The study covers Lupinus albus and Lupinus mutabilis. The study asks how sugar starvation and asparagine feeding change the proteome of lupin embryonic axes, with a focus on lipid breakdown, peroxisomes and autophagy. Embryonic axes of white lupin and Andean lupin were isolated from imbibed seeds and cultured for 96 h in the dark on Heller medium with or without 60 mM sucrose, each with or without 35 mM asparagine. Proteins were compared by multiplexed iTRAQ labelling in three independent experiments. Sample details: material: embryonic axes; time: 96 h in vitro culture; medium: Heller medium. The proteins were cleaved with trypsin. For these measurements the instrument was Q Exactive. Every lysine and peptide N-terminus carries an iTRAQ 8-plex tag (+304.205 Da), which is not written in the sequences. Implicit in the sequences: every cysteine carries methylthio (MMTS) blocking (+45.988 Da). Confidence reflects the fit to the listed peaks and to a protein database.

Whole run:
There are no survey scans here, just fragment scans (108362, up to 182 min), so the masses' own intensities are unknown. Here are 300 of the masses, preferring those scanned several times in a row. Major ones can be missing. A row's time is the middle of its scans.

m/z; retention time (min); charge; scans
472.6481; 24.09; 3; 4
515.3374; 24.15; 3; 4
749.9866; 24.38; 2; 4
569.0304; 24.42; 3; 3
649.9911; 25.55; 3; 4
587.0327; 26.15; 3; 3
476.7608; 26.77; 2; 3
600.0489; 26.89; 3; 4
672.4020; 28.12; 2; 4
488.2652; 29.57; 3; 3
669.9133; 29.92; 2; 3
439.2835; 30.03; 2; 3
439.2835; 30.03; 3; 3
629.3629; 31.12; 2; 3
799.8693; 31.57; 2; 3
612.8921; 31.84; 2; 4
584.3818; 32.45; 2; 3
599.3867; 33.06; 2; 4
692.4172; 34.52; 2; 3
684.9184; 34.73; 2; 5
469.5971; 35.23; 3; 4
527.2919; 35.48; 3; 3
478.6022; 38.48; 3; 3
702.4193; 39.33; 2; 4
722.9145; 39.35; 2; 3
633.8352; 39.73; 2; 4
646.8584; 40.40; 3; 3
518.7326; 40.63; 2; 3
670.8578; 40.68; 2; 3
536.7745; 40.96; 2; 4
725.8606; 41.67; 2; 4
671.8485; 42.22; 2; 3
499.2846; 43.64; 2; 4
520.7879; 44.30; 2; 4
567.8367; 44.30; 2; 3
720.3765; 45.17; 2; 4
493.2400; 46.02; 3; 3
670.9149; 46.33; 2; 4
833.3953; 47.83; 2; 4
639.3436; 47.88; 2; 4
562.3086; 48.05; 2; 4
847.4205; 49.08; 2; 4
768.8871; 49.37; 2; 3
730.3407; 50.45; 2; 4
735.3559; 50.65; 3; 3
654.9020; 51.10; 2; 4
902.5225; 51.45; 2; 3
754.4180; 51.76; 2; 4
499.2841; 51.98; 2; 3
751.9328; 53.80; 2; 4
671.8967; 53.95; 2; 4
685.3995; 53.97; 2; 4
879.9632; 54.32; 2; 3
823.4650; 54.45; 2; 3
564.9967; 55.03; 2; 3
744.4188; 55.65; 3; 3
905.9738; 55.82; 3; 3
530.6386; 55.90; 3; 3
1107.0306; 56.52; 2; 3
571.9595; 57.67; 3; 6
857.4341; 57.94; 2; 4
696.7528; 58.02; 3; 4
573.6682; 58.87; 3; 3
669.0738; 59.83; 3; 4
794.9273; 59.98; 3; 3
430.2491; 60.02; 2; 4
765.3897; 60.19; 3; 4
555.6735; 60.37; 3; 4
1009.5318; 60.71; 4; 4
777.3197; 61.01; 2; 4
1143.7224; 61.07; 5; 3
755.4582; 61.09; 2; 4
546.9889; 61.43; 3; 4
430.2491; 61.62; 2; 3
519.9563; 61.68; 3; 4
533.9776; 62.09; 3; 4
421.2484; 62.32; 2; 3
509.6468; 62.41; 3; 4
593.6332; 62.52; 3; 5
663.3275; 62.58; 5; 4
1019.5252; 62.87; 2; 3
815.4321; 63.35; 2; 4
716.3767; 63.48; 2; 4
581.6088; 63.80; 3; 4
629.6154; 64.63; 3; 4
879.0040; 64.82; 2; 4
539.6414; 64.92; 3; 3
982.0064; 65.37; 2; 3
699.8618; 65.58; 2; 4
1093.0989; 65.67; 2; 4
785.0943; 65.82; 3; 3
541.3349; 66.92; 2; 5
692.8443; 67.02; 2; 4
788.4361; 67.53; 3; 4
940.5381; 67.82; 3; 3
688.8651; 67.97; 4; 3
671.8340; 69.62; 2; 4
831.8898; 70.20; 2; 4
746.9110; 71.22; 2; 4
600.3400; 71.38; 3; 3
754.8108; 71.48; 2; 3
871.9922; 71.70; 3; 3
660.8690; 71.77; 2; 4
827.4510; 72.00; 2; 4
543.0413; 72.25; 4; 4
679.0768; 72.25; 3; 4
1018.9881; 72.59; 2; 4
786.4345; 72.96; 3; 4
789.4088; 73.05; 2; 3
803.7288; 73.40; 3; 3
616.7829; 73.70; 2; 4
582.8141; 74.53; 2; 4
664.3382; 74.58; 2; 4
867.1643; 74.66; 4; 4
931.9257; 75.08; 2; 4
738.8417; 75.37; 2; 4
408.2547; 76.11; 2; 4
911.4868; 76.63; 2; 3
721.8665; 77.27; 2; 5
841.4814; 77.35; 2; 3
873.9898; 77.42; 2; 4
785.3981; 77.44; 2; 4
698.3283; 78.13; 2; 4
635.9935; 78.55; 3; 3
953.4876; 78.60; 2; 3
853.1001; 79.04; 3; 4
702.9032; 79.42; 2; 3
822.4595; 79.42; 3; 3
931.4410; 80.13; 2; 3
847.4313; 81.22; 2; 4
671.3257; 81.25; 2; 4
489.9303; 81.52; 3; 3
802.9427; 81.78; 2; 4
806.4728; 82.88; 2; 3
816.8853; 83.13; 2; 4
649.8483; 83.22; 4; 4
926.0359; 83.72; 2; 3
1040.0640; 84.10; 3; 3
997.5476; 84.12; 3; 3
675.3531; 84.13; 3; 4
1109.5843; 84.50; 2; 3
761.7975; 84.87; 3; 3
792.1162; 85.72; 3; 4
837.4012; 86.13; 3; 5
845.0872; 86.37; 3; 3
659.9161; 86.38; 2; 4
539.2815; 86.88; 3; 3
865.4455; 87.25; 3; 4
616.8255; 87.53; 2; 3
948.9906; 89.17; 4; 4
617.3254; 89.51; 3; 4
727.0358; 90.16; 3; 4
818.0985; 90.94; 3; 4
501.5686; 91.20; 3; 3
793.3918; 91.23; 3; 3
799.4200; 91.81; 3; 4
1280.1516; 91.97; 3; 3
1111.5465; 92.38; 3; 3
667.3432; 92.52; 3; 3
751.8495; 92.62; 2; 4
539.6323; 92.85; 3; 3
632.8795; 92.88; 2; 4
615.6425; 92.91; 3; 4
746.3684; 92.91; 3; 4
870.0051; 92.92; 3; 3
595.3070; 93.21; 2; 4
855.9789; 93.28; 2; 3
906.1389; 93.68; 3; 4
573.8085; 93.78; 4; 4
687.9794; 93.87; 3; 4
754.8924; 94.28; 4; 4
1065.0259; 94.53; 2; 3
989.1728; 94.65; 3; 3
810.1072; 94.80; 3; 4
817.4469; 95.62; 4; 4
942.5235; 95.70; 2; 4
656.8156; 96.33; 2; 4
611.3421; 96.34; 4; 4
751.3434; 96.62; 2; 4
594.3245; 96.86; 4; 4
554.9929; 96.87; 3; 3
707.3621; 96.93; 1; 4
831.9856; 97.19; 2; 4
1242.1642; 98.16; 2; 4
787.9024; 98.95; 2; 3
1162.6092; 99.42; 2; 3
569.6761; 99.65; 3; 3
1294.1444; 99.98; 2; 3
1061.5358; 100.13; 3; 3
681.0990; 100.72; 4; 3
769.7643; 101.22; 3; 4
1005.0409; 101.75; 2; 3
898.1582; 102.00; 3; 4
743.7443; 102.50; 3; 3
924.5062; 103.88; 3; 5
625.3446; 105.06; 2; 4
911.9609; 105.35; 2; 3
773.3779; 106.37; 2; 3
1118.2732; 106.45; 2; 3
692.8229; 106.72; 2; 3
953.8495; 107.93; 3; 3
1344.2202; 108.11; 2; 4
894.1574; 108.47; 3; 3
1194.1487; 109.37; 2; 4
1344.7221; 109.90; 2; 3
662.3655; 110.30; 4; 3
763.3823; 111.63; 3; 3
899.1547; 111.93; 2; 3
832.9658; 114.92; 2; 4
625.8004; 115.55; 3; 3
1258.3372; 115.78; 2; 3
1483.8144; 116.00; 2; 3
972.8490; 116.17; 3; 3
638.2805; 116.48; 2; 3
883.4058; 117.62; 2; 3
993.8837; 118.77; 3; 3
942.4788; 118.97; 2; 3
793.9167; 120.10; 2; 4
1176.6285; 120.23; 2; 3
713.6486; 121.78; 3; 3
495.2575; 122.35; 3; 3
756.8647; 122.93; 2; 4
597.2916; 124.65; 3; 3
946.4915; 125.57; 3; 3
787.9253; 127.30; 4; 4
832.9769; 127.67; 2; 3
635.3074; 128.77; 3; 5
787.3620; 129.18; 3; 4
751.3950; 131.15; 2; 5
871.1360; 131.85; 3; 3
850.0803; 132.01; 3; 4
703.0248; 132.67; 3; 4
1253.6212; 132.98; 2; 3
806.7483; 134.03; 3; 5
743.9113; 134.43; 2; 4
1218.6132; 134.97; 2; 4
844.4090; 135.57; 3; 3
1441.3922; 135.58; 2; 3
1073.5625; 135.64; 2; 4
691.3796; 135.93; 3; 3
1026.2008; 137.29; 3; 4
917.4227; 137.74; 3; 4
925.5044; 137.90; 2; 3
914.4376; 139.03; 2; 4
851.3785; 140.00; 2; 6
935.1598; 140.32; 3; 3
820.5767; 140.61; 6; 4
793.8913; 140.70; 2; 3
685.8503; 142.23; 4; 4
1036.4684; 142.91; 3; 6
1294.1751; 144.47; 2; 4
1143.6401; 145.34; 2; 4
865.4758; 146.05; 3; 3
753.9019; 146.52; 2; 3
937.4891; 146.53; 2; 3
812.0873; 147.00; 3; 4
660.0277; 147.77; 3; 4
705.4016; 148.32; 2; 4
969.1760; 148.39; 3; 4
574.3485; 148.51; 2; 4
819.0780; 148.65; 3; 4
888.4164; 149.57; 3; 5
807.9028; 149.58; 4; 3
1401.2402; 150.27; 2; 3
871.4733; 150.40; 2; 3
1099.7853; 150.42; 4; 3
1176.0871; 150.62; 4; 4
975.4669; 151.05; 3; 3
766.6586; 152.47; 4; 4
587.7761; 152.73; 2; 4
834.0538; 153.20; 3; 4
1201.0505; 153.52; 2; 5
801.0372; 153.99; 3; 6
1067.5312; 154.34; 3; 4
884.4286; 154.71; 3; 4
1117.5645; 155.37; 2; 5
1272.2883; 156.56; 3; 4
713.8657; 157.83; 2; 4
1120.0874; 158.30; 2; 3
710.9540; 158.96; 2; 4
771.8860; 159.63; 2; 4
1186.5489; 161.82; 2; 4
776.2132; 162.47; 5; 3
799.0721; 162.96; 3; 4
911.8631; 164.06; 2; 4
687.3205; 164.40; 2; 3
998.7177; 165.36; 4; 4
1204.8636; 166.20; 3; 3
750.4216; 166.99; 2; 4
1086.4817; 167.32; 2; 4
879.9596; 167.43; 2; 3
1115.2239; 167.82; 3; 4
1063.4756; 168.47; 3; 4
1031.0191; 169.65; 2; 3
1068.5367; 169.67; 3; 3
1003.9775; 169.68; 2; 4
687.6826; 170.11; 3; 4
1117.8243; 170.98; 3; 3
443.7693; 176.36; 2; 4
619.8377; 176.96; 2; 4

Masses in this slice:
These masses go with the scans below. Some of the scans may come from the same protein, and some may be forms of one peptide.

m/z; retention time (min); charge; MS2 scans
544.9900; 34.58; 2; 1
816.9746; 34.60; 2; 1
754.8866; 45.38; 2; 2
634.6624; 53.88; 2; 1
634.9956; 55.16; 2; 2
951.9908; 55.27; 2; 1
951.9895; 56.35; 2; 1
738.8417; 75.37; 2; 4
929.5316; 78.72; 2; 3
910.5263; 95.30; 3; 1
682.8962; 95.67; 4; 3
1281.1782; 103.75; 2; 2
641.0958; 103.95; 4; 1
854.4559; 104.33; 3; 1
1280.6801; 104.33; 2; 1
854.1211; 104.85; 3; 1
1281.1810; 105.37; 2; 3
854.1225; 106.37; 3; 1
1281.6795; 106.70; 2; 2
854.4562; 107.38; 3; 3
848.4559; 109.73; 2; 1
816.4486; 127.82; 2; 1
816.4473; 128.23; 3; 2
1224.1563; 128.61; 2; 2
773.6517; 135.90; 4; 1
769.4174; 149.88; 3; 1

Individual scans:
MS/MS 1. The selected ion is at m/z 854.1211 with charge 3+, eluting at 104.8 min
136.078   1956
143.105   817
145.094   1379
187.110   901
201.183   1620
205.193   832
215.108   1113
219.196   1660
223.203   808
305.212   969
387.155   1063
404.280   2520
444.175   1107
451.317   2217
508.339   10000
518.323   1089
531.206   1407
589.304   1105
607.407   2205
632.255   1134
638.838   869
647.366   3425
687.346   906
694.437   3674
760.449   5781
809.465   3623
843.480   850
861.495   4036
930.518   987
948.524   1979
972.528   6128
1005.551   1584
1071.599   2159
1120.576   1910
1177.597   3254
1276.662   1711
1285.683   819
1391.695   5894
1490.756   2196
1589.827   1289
What each peak is: 451.317 y1, 508.339 y2, 607.407 y3, 694.437 y4, 809.465 y5, 972.528 y6, 1071.599 y7, 1285.683 y9, 404.280 b1, 518.323 b2, 647.366 b3, 760.449 b4, 861.495 b5, 948.524 b6, 1005.551 b7, 843.480 b5-H2O, 930.518 b6-H2O, 305.212 whole tag
Peptide candidates: {"VNEITSGNGVDVVYDSVGK": "probable"}

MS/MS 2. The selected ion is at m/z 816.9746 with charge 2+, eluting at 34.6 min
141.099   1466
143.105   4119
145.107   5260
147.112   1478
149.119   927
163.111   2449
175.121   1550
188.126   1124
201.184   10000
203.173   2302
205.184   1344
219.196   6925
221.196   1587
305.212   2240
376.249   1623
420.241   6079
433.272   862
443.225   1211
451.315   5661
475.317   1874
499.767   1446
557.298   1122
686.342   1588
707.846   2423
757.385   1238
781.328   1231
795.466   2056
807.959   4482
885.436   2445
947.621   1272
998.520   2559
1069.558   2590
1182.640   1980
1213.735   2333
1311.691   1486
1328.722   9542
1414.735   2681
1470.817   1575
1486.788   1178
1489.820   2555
What each peak is: 451.315 y1, 947.621 y6, 1213.735 y8, 420.241 b1, 557.298 b2, 686.342 b3, 757.385 b4, 885.436 b5, 443.225 b5^2, 998.520 b6, 499.767 b6^2, 1069.558 b7, 1182.640 b8, 305.212 whole tag
Peptide candidates: {"DHEAQLALK": "probable"}

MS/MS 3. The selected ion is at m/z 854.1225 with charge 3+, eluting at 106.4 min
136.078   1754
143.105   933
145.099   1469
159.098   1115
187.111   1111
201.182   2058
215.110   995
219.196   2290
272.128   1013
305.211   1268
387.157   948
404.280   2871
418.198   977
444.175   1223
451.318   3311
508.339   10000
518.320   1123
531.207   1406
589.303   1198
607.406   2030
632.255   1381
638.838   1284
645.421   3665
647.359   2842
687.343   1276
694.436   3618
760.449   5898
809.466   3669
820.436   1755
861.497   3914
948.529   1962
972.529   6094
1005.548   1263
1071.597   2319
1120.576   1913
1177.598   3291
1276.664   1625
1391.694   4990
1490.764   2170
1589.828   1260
The same precursor as scan 1, but 2 min later. Recurring here: scan 1's b7, y1, y2, y3, y4, y5, y6 and y7.
What each peak is: 451.318 y1, 508.339 y2, 607.406 y3, 694.436 y4, 809.466 y5, 972.529 y6, 1071.597 y7, 404.280 b1, 518.320 b2, 647.359 b3, 760.449 b4, 861.497 b5, 948.529 b6, 1005.548 b7, 305.211 whole tag
Peptide candidates: {"VNEITSGNGVDVVYDSVGK": "probable"}

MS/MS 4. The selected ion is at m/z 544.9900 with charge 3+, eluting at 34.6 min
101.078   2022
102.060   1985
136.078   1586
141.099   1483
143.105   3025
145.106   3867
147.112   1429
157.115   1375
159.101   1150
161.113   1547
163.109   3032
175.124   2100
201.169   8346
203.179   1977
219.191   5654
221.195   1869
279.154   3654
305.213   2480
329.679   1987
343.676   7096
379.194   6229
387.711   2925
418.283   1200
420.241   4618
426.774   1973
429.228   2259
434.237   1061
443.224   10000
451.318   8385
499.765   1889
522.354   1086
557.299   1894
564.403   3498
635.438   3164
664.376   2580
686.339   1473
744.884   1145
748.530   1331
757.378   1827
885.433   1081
Same neutral mass as scan 2, at another charge and at about the same time. Shared peaks include that scan's b1, b2, b3, b4, b5, b5^2, b6^2 and y1.
What each peak is: 451.318 y1, 564.403 y2, 635.438 y3, 748.530 y4, 420.241 b1, 557.299 b2, 279.154 b2^2, 686.339 b3, 343.676 b3^2, 757.378 b4, 379.194 b4^2, 885.433 b5, 443.224 b5^2, 499.765 b6^2, 305.213 whole tag
Peptide candidates: {"DHEAQLALK": "secure"}

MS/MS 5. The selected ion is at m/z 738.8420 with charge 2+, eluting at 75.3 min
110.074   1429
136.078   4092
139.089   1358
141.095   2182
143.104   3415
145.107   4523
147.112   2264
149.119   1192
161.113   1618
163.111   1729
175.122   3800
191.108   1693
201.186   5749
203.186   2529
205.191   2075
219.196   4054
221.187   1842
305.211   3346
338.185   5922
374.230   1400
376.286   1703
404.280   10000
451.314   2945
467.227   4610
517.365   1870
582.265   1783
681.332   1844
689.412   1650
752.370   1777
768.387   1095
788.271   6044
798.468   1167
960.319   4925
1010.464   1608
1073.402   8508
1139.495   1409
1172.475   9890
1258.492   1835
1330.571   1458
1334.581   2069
What each peak is: 175.122 y1, 338.185 y2, 467.227 y3, 788.271 y6, 960.319 y8, 1073.402 y9, 404.280 b1, 517.365 b2, 689.412 b4, 1010.464 b7, 1139.495 b8, 376.286 a1, 136.078 Imm-Y, 305.211 whole tag
Peptide candidates: {"VIGDCGDEYR": "secure"}

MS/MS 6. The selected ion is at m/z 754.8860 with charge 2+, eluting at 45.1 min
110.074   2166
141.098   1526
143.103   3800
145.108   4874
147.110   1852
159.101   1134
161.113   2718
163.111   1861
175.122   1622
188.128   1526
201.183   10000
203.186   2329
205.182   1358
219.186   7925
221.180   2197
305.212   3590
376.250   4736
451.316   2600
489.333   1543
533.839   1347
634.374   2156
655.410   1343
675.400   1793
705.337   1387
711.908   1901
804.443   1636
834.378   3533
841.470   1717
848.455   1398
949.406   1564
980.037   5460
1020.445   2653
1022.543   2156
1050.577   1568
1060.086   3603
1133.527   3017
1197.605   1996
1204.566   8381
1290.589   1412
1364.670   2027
What each peak is: 175.122 y1, 705.337 y6, 834.378 y7, 949.406 y8, 1020.445 y9, 1133.527 y10, 376.250 b1, 489.333 b2, 675.400 b4, 804.443 b5, 305.212 whole tag
Peptide candidates: {"ALADEMSPNTR": "secure"}

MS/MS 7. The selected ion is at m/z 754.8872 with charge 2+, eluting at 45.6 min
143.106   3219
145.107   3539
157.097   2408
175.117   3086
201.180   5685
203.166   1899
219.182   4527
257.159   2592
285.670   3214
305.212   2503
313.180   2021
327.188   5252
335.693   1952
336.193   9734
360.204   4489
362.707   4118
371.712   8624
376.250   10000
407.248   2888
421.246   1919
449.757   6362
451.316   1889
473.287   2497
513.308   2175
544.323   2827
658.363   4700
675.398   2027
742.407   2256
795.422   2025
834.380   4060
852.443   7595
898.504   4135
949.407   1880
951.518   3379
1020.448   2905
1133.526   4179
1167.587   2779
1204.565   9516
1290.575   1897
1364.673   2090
The same precursor as scan 6. Shared peaks include scan 6's b1, b4, y1, y7, y8, y9 and y10.
What each peak is: 175.117 y1, 834.380 y7, 949.407 y8, 1020.448 y9, 1133.526 y10, 376.250 b1, 675.398 b4, 305.212 whole tag
Peptide candidates: {"ALADEMSPNTR": "secure"}

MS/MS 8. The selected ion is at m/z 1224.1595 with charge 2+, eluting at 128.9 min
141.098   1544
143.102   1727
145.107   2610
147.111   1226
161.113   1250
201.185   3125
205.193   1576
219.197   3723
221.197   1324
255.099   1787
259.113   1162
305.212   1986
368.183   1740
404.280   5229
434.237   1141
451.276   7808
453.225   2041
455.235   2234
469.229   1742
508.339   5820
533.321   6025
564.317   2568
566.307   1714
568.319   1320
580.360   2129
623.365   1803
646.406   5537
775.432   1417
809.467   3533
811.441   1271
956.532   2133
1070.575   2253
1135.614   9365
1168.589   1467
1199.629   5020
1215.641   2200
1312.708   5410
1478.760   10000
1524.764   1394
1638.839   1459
What each peak is: 580.360 y2, 1135.614 y7, 568.319 y7^2, 1638.839 y11, 404.280 b1, 533.321 b2, 646.406 b3, 809.467 b4, 956.532 b5, 1070.575 b6, 1199.629 b7, 1312.708 b8, 1524.764 b10, 1215.641 prec-NH3^2, 305.212 whole tag
Peptide candidates: {"VEIYFNEIPDETIEK": "secure"}

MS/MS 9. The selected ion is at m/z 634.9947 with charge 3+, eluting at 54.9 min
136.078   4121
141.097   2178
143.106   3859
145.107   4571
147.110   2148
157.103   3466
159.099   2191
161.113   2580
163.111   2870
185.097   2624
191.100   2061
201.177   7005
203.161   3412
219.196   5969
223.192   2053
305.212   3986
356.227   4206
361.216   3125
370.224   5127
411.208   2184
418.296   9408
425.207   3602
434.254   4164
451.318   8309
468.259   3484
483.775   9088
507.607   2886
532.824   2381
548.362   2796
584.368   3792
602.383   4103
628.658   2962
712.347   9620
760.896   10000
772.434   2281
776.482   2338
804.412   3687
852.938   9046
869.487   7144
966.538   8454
What each peak is: 772.434 y7, 869.487 y8, 966.538 y9, 483.775 y9^2, 434.254 b1, 712.347 b3, 425.207 b4^2, 628.658 prec-H2O^3, 136.078 Imm-Y, 305.212 whole tag
Peptide candidates: {"EYDHSPPANLLEGR with an M+1 precursor": "probable"}

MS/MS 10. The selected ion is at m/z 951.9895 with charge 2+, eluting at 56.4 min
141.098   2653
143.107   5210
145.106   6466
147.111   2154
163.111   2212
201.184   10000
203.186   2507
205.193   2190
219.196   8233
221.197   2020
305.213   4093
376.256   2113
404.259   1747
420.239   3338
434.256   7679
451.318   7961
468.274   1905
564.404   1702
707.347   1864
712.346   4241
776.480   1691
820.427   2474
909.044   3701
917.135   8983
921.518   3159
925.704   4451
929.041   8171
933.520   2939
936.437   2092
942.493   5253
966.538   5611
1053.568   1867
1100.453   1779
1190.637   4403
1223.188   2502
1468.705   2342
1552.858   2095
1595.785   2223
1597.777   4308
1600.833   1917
What each peak is: 966.538 y9, 1053.568 y10, 1190.637 y11, 434.256 b1, 712.346 b3, 936.437 b5, 305.213 whole tag
Peptide candidates: {"EYDHSPPANLLEGR with an M+1 precursor": "probable"}

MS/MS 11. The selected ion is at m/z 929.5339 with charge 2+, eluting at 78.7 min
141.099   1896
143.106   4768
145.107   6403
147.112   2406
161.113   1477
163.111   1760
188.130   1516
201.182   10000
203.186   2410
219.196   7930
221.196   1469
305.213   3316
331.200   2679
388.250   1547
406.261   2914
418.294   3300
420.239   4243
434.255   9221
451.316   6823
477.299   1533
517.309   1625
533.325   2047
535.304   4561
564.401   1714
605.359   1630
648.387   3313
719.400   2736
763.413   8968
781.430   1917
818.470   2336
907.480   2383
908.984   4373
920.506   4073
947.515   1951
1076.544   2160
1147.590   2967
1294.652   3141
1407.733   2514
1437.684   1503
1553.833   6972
What each peak is: 451.316 y1, 564.401 y2, 406.261 b1, 477.299 b2, 605.359 b3, 719.400 b4, 818.470 b5, 947.515 b6, 1076.544 b7, 1147.590 b8, 1294.652 b9, 1407.733 b10, 305.213 whole tag
Peptide candidates: {"TAQNVEEAFIK": "secure"}

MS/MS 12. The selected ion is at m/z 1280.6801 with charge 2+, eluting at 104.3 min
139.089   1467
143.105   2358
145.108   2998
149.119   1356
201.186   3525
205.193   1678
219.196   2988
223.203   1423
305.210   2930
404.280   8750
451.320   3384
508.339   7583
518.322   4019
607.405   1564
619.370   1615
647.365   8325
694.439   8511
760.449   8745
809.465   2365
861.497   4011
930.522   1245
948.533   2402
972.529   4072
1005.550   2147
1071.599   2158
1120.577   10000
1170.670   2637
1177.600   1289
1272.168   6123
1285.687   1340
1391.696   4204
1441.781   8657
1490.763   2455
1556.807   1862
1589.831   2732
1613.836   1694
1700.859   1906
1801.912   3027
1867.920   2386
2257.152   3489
Same neutral mass as scan 3, at another charge, but 2 min earlier. Recurring here: that scan's b7, y1, y2, y3, y4, y5, y6 and y7.
What each peak is: 451.320 y1, 508.339 y2, 607.405 y3, 694.439 y4, 809.465 y5, 972.529 y6, 1071.599 y7, 1170.670 y8, 1285.687 y9, 1441.781 y11, 404.280 b1, 518.322 b2, 647.365 b3, 760.449 b4, 861.497 b5, 948.533 b6, 1005.550 b7, 930.522 b6-H2O, 619.370 a3, 1272.168 prec-NH3^2, 305.210 whole tag
Peptide candidates: {"VNEITSGNGVDVVYDSVGK": "probable"}

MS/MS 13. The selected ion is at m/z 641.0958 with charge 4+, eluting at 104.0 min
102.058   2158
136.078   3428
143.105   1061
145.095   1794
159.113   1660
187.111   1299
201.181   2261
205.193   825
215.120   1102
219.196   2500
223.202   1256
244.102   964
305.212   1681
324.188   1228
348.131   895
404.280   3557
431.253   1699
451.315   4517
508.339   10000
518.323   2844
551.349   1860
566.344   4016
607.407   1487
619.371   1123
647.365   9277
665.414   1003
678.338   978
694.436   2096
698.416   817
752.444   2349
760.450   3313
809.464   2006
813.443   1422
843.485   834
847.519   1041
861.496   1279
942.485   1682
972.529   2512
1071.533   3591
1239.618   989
Against scan 3, this peptide measures about 1.01 Da heavier. The peaks in common include scan 3's b4, b5, y1, y2, y3, y4, y5 and y6.
What each peak is: 451.315 y1, 508.339 y2, 607.407 y3, 694.436 y4, 809.464 y5, 972.529 y6, 404.280 b1, 518.323 b2, 647.365 b3, 760.450 b4, 861.496 b5, 843.485 b5-H2O, 619.371 a3, 305.212 whole tag
Peptide candidates: {"VNEITSGN[Deamidated]GVDVVYDSVGK": "favoured", "VNEITSGNGVDVVYDSVGK with an M+1 precursor": "outside chance"}

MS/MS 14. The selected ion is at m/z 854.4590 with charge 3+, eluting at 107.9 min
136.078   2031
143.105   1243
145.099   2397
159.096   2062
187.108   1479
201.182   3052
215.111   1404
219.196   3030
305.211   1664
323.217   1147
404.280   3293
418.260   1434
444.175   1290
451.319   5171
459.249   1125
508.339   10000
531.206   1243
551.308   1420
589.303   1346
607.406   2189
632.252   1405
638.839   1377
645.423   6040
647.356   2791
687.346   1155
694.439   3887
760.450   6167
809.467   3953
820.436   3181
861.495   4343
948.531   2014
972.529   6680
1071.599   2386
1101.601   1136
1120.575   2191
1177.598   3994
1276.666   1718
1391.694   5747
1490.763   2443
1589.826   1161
Against scan 3, this peptide measures about 1.01 Da heavier. Shared peaks include that scan's b6, y1, y2, y3, y4, y5, y6 and y7.
What each peak is: 451.319 y1, 508.339 y2, 607.406 y3, 694.439 y4, 809.467 y5, 972.529 y6, 1071.599 y7, 404.280 b1, 760.450 b4, 861.495 b5, 948.531 b6, 1120.575 b8, 1177.598 b9, 1276.666 b10, 1391.694 b11, 1490.763 b12, 1589.826 b13, 187.108 internal-SV, 305.211 whole tag
Peptide candidates: {"VNEITSGN[Deamidated]GVDVVYDSVGK": "probable"}

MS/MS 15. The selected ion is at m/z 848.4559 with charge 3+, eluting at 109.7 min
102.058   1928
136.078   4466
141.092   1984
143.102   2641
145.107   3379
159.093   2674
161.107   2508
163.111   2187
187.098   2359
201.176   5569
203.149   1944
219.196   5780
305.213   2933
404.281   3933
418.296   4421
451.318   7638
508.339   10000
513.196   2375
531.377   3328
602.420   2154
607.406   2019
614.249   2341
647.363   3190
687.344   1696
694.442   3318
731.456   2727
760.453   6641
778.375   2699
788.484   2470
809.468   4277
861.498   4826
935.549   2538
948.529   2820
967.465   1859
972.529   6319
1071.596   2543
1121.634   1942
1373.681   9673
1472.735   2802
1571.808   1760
Relative to scan 1, this peptide measures about 17.00 Da lighter. The peaks in common include scan 1's b6, y1, y2, y3, y4, y5, y6 and y7.
What each peak is: 451.318 y1, 508.339 y2, 607.406 y3, 694.442 y4, 809.468 y5, 972.529 y6, 1071.596 y7, 404.281 b1, 647.363 b3, 760.453 b4, 861.498 b5, 948.529 b6, 1373.681 b11, 1571.808 b13, 305.213 whole tag
Peptide candidates: {"VNEITSGN[Ammonia-loss]GVDVVYDSVGK": "favoured"}

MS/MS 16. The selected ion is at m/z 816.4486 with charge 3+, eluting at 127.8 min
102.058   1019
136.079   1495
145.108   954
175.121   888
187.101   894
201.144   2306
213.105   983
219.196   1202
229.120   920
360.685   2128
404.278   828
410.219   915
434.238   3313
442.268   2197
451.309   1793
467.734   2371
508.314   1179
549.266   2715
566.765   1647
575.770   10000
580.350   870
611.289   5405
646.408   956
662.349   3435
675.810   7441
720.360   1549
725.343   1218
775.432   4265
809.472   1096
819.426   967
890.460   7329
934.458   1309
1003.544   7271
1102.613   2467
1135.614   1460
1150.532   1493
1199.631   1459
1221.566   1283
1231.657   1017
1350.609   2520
The same neutral mass as scan 8, at another charge. Shared peaks include scan 8's b1, b3, b4, b7, y2 and y7.
What each peak is: 580.350 y2, 1135.614 y7, 404.278 b1, 646.408 b3, 809.472 b4, 1199.631 b7, 1231.657 y8-NH3
Peptide candidates: {"VEIYFNEIPDETIEK": "probable"}

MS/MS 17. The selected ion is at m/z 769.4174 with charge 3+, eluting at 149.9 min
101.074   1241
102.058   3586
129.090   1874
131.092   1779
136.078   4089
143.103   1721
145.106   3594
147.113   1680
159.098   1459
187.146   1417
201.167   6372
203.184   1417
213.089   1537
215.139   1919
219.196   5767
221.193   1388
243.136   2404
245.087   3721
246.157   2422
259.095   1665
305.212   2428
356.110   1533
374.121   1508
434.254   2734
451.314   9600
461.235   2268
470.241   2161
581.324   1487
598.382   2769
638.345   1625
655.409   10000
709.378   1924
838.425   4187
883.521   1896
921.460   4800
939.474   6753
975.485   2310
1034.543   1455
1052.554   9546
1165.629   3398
What each peak is: 451.314 y1, 598.382 y2, 655.409 y3, 883.521 y5, 434.254 b1, 581.324 b2, 638.345 b3, 709.378 b4, 838.425 b5, 939.474 b6, 1052.554 b7, 1165.629 b8, 921.460 b6-H2O, 1034.543 b7-H2O, 215.139 internal-TL, 356.110 internal-EED-H2O, 374.121 internal-EED, 305.212 whole tag
Peptide candidates: {"EFGAETLLEEDLGFK": "secure"}

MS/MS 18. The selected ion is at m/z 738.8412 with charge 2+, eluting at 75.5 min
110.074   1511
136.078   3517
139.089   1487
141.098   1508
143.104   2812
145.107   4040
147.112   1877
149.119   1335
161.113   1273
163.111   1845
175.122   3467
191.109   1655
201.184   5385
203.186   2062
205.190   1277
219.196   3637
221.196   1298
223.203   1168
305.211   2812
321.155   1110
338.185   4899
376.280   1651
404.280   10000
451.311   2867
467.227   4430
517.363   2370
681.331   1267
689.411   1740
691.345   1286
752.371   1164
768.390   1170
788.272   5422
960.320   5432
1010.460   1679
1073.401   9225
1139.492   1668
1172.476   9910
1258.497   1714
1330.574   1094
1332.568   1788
Same precursor as scan 5 and at about the same time. Recurring here: that scan's b7, b8, y1, y2, y3, y6, y8 and y9.
What each peak is: 175.122 y1, 338.185 y2, 467.227 y3, 788.272 y6, 960.320 y8, 1073.401 y9, 404.280 b1, 517.363 b2, 689.411 b4, 1010.460 b7, 1139.492 b8, 321.155 y2-NH3, 376.280 a1, 136.078 Imm-Y, 305.211 whole tag
Peptide candidates: {"VIGDCGDEYR": "secure"}

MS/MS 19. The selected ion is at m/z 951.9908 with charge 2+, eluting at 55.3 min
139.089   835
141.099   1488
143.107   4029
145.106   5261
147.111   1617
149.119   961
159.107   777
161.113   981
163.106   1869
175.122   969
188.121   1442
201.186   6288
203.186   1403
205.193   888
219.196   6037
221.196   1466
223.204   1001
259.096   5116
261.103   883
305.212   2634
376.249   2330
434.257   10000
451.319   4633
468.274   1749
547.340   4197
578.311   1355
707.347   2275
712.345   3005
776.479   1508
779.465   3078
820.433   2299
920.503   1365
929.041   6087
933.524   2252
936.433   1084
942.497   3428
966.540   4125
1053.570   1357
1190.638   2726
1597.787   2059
What each peak is: 175.122 y1, 966.540 y9, 1053.570 y10, 1190.638 y11, 434.257 b1, 712.345 b3, 936.433 b5, 942.497 prec-H2O^2, 305.212 whole tag
Peptide candidates: {"EYDHSPPANLLEGR with an M+1 precursor": "favoured"}

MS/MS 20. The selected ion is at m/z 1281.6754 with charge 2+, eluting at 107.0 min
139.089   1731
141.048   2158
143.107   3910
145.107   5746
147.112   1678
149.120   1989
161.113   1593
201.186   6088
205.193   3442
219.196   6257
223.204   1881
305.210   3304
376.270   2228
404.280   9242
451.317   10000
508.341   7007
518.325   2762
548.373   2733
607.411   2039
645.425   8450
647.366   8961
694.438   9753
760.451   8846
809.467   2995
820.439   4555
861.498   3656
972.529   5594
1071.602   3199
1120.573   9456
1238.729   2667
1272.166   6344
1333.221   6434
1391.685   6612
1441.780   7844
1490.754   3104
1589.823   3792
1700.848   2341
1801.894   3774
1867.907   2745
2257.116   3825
What each peak is: 451.317 y1, 508.341 y2, 607.411 y3, 694.438 y4, 809.467 y5, 972.529 y6, 1071.602 y7, 1441.780 y11, 1700.848 y14, 1801.894 y15, 404.280 b1, 518.325 b2, 647.366 b3, 760.451 b4, 861.498 b5, 1120.573 b8, 1391.685 b11, 1490.754 b12, 1589.823 b13, 1867.907 b15, 1272.166 prec-H2O^2, 305.210 whole tag
Peptide candidates: {"VNEITSGN[Deamidated]GVDVVYDSVGK with an M+1 precursor": "probable"}

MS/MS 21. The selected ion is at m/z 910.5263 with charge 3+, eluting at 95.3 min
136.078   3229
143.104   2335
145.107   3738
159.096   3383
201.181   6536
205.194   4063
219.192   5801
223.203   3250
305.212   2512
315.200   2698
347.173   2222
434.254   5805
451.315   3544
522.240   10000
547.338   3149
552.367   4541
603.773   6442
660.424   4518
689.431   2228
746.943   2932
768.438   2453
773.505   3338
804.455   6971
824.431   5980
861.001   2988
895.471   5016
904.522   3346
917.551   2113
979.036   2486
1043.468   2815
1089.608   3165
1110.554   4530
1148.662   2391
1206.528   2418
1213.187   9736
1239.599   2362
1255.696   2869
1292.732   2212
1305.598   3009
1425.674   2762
What each peak is: 451.315 y1, 552.367 y2, 768.438 y4, 1148.662 y15^2, 434.254 b1, 547.338 b2, 660.424 b3, 804.455 b9^2, 861.001 b10^2, 917.551 b11^2, 1089.608 b14^2, 904.522 prec-H2O^3, 305.212 whole tag
Peptide candidates: {"ELLVGKDDELLQTN[Deamidated]TK": "secure"}

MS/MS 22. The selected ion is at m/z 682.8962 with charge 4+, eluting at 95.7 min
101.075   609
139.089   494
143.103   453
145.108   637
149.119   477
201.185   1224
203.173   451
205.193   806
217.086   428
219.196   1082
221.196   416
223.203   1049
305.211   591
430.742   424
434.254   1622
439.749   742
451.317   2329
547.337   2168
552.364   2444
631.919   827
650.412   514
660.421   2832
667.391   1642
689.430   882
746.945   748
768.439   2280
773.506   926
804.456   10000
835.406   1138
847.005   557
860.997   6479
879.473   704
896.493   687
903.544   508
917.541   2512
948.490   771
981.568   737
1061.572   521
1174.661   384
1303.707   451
Relative to scan 21, the neutral mass is about 1.00 Da lighter. Recurring here: scan 21's b1, b2, b3, b9^2, b10^2, b11^2, y1 and y2.
What each peak is: 451.317 y1, 552.364 y2, 434.254 b1, 547.337 b2, 660.421 b3, 804.456 b9^2, 860.997 b10^2, 917.541 b11^2, 981.568 b12^2, 439.749 y5-NH3^2, 305.211 whole tag
Peptide candidates: {"ELLVGKDDELLQTNTK": "probable"}

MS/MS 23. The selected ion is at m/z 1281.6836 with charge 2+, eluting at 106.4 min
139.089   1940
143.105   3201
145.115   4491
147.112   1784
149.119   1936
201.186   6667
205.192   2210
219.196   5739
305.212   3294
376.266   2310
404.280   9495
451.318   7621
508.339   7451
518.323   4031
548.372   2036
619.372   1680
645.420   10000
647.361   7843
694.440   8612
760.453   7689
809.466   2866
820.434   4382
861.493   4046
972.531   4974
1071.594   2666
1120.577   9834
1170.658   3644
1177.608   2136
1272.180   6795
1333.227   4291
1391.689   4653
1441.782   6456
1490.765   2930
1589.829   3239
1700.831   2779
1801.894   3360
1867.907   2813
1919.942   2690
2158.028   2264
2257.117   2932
What each peak is: 451.318 y1, 508.339 y2, 694.440 y4, 809.466 y5, 972.531 y6, 1071.594 y7, 1170.658 y8, 1441.782 y11, 1801.894 y15, 404.280 b1, 518.323 b2, 647.361 b3, 760.453 b4, 861.493 b5, 1120.577 b8, 1177.608 b9, 1391.689 b11, 1490.765 b12, 1589.829 b13, 1867.907 b15, 619.372 a3, 1272.180 prec-H2O^2, 305.212 whole tag
Peptide candidates: {"VNEITSGN[Deamidated]GVDVVYDSVGK with an M+1 precursor": "probable"}

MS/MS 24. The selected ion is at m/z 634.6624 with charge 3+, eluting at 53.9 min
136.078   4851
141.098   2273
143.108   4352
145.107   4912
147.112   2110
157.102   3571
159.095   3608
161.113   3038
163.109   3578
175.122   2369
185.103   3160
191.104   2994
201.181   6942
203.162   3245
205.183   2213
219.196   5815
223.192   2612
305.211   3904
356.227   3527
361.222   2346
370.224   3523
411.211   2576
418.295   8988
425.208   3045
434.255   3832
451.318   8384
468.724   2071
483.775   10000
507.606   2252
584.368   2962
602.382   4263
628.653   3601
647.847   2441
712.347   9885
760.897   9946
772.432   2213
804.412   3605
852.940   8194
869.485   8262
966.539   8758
What each peak is: 175.122 y1, 772.432 y7, 869.485 y8, 966.539 y9, 483.775 y9^2, 434.255 b1, 712.347 b3, 425.208 b4^2, 468.724 b5^2, 628.653 prec-H2O^3, 136.078 Imm-Y, 305.211 whole tag
Peptide candidates: {"EYDHSPPANLLEGR": "secure"}

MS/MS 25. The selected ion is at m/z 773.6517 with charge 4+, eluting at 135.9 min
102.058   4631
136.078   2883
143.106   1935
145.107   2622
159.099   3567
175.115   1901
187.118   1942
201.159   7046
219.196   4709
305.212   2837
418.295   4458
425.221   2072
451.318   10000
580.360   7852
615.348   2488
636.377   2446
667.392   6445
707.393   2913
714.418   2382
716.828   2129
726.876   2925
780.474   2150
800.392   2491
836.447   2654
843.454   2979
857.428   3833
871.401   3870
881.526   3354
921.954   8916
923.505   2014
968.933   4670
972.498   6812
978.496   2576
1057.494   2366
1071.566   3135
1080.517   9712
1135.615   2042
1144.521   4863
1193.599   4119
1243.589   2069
What each peak is: 451.318 y1, 580.360 y2, 1135.615 y7, 726.876 b9^2, 857.428 b11^2, 921.954 b12^2, 978.496 b13^2, 136.078 Imm-Y, 305.212 whole tag
Peptide candidates: {"GEWDRVEIYFNEIPDETIEK with an M+1 precursor": "probable"}

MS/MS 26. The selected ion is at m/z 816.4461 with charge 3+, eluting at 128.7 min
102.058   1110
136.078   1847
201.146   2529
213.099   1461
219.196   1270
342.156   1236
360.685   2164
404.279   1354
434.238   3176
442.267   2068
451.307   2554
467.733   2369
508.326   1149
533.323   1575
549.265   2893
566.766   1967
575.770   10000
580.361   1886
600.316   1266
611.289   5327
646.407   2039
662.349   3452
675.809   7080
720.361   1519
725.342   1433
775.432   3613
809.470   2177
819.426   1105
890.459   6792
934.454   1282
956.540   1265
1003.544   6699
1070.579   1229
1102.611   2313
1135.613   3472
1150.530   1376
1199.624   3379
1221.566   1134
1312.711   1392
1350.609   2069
Same precursor as scan 16. Shared peaks include that scan's b1, b3, b4, b7, y2 and y7.
What each peak is: 580.361 y2, 1135.613 y7, 404.279 b1, 533.323 b2, 646.407 b3, 809.470 b4, 956.540 b5, 1070.579 b6, 1199.624 b7, 1312.711 b8
Peptide candidates: {"VEIYFNEIPDETIEK": "secure"}

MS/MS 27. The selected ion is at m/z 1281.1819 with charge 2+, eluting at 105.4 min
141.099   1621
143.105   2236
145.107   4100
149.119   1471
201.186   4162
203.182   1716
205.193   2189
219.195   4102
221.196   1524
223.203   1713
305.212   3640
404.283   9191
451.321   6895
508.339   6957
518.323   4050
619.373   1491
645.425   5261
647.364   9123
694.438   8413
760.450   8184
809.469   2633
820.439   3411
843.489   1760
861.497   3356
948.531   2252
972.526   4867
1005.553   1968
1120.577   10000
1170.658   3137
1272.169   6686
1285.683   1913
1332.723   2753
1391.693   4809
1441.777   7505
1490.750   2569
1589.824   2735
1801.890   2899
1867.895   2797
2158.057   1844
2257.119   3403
Same neutral mass as scan 14, at another charge, but 3 min earlier. Shared peaks include scan 14's b11, b12, b13, y1, y2, y4, y5 and y6.
What each peak is: 451.321 y1, 508.339 y2, 694.438 y4, 809.469 y5, 972.526 y6, 1170.658 y8, 1285.683 y9, 1441.777 y11, 1801.890 y15, 2158.057 y18, 404.283 b1, 518.323 b2, 647.364 b3, 760.450 b4, 861.497 b5, 948.531 b6, 1005.553 b7, 1120.577 b8, 1391.693 b11, 1490.750 b12, 1589.824 b13, 1867.895 b15, 843.489 b5-H2O, 619.373 a3, 1272.169 prec-H2O^2, 305.212 whole tag
Peptide candidates: {"VNEITSGN[Deamidated]GVDVVYDSVGK": "secure"}

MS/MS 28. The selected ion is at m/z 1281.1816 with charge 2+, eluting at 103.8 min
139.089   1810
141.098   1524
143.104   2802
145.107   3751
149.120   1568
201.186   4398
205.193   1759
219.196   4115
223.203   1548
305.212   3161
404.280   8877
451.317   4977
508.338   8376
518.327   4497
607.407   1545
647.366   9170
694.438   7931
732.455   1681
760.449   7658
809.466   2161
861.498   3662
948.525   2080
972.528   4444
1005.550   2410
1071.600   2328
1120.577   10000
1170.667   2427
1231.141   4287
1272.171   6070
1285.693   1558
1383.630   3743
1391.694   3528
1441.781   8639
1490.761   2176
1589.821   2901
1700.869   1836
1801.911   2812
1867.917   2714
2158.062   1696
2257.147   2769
Same precursor as scan 27, but 2 min earlier. Recurring here: scan 27's y4, y5, y6, y8, y9, y11, y15 and y18.
What each peak is: 451.317 y1, 508.338 y2, 607.407 y3, 694.438 y4, 809.466 y5, 972.528 y6, 1071.600 y7, 1170.667 y8, 1285.693 y9, 1441.781 y11, 1700.869 y14, 1801.911 y15, 2158.062 y18, 404.280 b1, 518.327 b2, 647.366 b3, 760.449 b4, 861.498 b5, 948.525 b6, 1005.550 b7, 1120.577 b8, 1391.694 b11, 1490.761 b12, 1589.821 b13, 1867.917 b15, 732.455 a4, 1272.171 prec-H2O^2, 305.212 whole tag
Peptide candidates: {"VNEITSGN[Deamidated]GVDVVYDSVGK": "secure"}

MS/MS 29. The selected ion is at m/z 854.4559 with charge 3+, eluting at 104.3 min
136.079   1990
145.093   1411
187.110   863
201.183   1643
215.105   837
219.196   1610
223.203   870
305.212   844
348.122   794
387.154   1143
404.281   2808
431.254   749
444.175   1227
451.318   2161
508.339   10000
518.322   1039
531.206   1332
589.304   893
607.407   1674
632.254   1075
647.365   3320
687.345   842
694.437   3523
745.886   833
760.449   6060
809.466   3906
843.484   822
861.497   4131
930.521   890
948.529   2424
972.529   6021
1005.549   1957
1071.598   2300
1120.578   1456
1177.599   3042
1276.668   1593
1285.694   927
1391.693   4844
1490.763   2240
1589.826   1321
Same neutral mass as scan 28, at another charge. Recurring here: scan 28's y1, y2, y3, y4, y5, y6, y7 and y9.
What each peak is: 451.318 y1, 508.339 y2, 607.407 y3, 694.437 y4, 809.466 y5, 972.529 y6, 1071.598 y7, 1285.694 y9, 404.281 b1, 518.322 b2, 647.365 b3, 760.449 b4, 861.497 b5, 948.529 b6, 1005.549 b7, 1120.578 b8, 1177.599 b9, 1276.668 b10, 1391.693 b11, 1490.763 b12, 1589.826 b13, 843.484 b5-H2O, 930.521 b6-H2O, 305.212 whole tag
Peptide candidates: {"VNEITSGN[Deamidated]GVDVVYDSVGK": "secure"}

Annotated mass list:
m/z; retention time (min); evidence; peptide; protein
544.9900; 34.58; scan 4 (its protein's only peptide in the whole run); DHEAQLALK; non-specific serine/threonine protein kinase (A0A6A4PAC5) (rests on one peptide)
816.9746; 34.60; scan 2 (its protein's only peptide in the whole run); DHEAQLALK; non-specific serine/threonine protein kinase (A0A6A4PAC5) (rests on one peptide)
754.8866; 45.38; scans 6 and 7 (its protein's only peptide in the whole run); ALADEMSPNTR; Putative short-chain dehydrogenase/reductase SDR (A0A6A4Q5W5) (rests on one peptide)
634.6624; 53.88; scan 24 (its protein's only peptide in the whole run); EYDHSPPANLLEGR; phospholipid:diacylglycerol acyltransferase (A0A6A4QQA5) (rests on one peptide)
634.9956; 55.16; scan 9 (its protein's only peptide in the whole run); EYDHSPPANLLEGR with an M+1 precursor; phospholipid:diacylglycerol acyltransferase (A0A6A4QQA5) (rests on one peptide)
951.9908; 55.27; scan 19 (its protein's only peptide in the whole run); EYDHSPPANLLEGR with an M+1 precursor (uncertain); phospholipid:diacylglycerol acyltransferase (A0A6A4QQA5), if the peptide is right (rests on one peptide)
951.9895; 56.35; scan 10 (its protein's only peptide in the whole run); EYDHSPPANLLEGR with an M+1 precursor; phospholipid:diacylglycerol acyltransferase (A0A6A4QQA5) (rests on one peptide)
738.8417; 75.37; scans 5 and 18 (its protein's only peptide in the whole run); VIGDCGDEYR; Putative NADP-dependent oxidoreductase domain-containing protein (A0A6A5NTE4) (rests on one peptide)
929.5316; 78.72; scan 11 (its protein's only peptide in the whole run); TAQNVEEAFIK; Putative small monomeric GTPase (A0A6A5NGJ1) (rests on one peptide)
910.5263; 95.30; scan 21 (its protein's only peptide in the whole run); ELLVGKDDELLQTN[Deamidated]TK; NAD(P)-binding domain-containing protein (A0AAV1W9Y1) (rests on one peptide)
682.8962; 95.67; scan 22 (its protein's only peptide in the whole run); ELLVGKDDELLQTNTK; NAD(P)-binding domain-containing protein (A0AAV1W9Y1) (rests on one peptide)
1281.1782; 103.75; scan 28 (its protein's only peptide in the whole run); VNEITSGN[Deamidated]GVDVVYDSVGK; Probable quinone oxidoreductase (A0A6A4R1T1) (rests on one peptide)
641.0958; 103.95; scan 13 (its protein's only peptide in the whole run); VNEITSGN[Deamidated]GVDVVYDSVGK (uncertain); Probable quinone oxidoreductase (A0A6A4R1T1) (rests on one peptide)
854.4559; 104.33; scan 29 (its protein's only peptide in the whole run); VNEITSGN[Deamidated]GVDVVYDSVGK; Probable quinone oxidoreductase (A0A6A4R1T1) (rests on one peptide)
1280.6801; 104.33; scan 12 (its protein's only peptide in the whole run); VNEITSGNGVDVVYDSVGK; Probable quinone oxidoreductase (A0A6A4R1T1) (rests on one peptide)
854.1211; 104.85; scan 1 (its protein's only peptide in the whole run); VNEITSGNGVDVVYDSVGK; Probable quinone oxidoreductase (A0A6A4R1T1) (rests on one peptide)
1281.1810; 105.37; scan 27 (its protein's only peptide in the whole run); VNEITSGN[Deamidated]GVDVVYDSVGK; Probable quinone oxidoreductase (A0A6A4R1T1) (rests on one peptide)
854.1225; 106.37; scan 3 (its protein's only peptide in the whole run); VNEITSGNGVDVVYDSVGK; Probable quinone oxidoreductase (A0A6A4R1T1) (rests on one peptide)
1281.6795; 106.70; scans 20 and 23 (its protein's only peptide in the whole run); VNEITSGN[Deamidated]GVDVVYDSVGK with an M+1 precursor; Probable quinone oxidoreductase (A0A6A4R1T1) (rests on one peptide)
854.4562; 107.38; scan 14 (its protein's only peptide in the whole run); VNEITSGN[Deamidated]GVDVVYDSVGK; Probable quinone oxidoreductase (A0A6A4R1T1) (rests on one peptide)
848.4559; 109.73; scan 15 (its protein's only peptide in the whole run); VNEITSGN[Ammonia-loss]GVDVVYDSVGK (uncertain); Probable quinone oxidoreductase (A0A6A4R1T1), if the peptide is right (rests on one peptide)
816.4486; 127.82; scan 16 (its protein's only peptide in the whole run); VEIYFNEIPDETIEK; Putative inosine triphosphate pyrophosphatase (A0A6A4NG13) (rests on one peptide)
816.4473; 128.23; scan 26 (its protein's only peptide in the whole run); VEIYFNEIPDETIEK; Putative inosine triphosphate pyrophosphatase (A0A6A4NG13) (rests on one peptide)
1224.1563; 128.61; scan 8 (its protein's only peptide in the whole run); VEIYFNEIPDETIEK; Putative inosine triphosphate pyrophosphatase (A0A6A4NG13) (rests on one peptide)
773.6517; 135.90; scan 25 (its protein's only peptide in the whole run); GEWDRVEIYFNEIPDETIEK with an M+1 precursor; Putative inosine triphosphate pyrophosphatase (A0A6A4NG13) (rests on one peptide)
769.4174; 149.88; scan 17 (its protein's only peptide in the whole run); EFGAETLLEEDLGFK; Putative cellular retinaldehyde binding/alpha-tocopherol transport, GOLD domain, CRAL/TRIO (A0A6A4PPH2) (rests on one peptide)

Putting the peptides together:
- Scans 8, 16, 25 and 26: 2 peptides of Putative inosine triphosphate pyrophosphatase (Lalb_Chr22g0354731, A0A6A4NG13, Lupinus albus). These scans cover residues 161-180 of its 231 residues.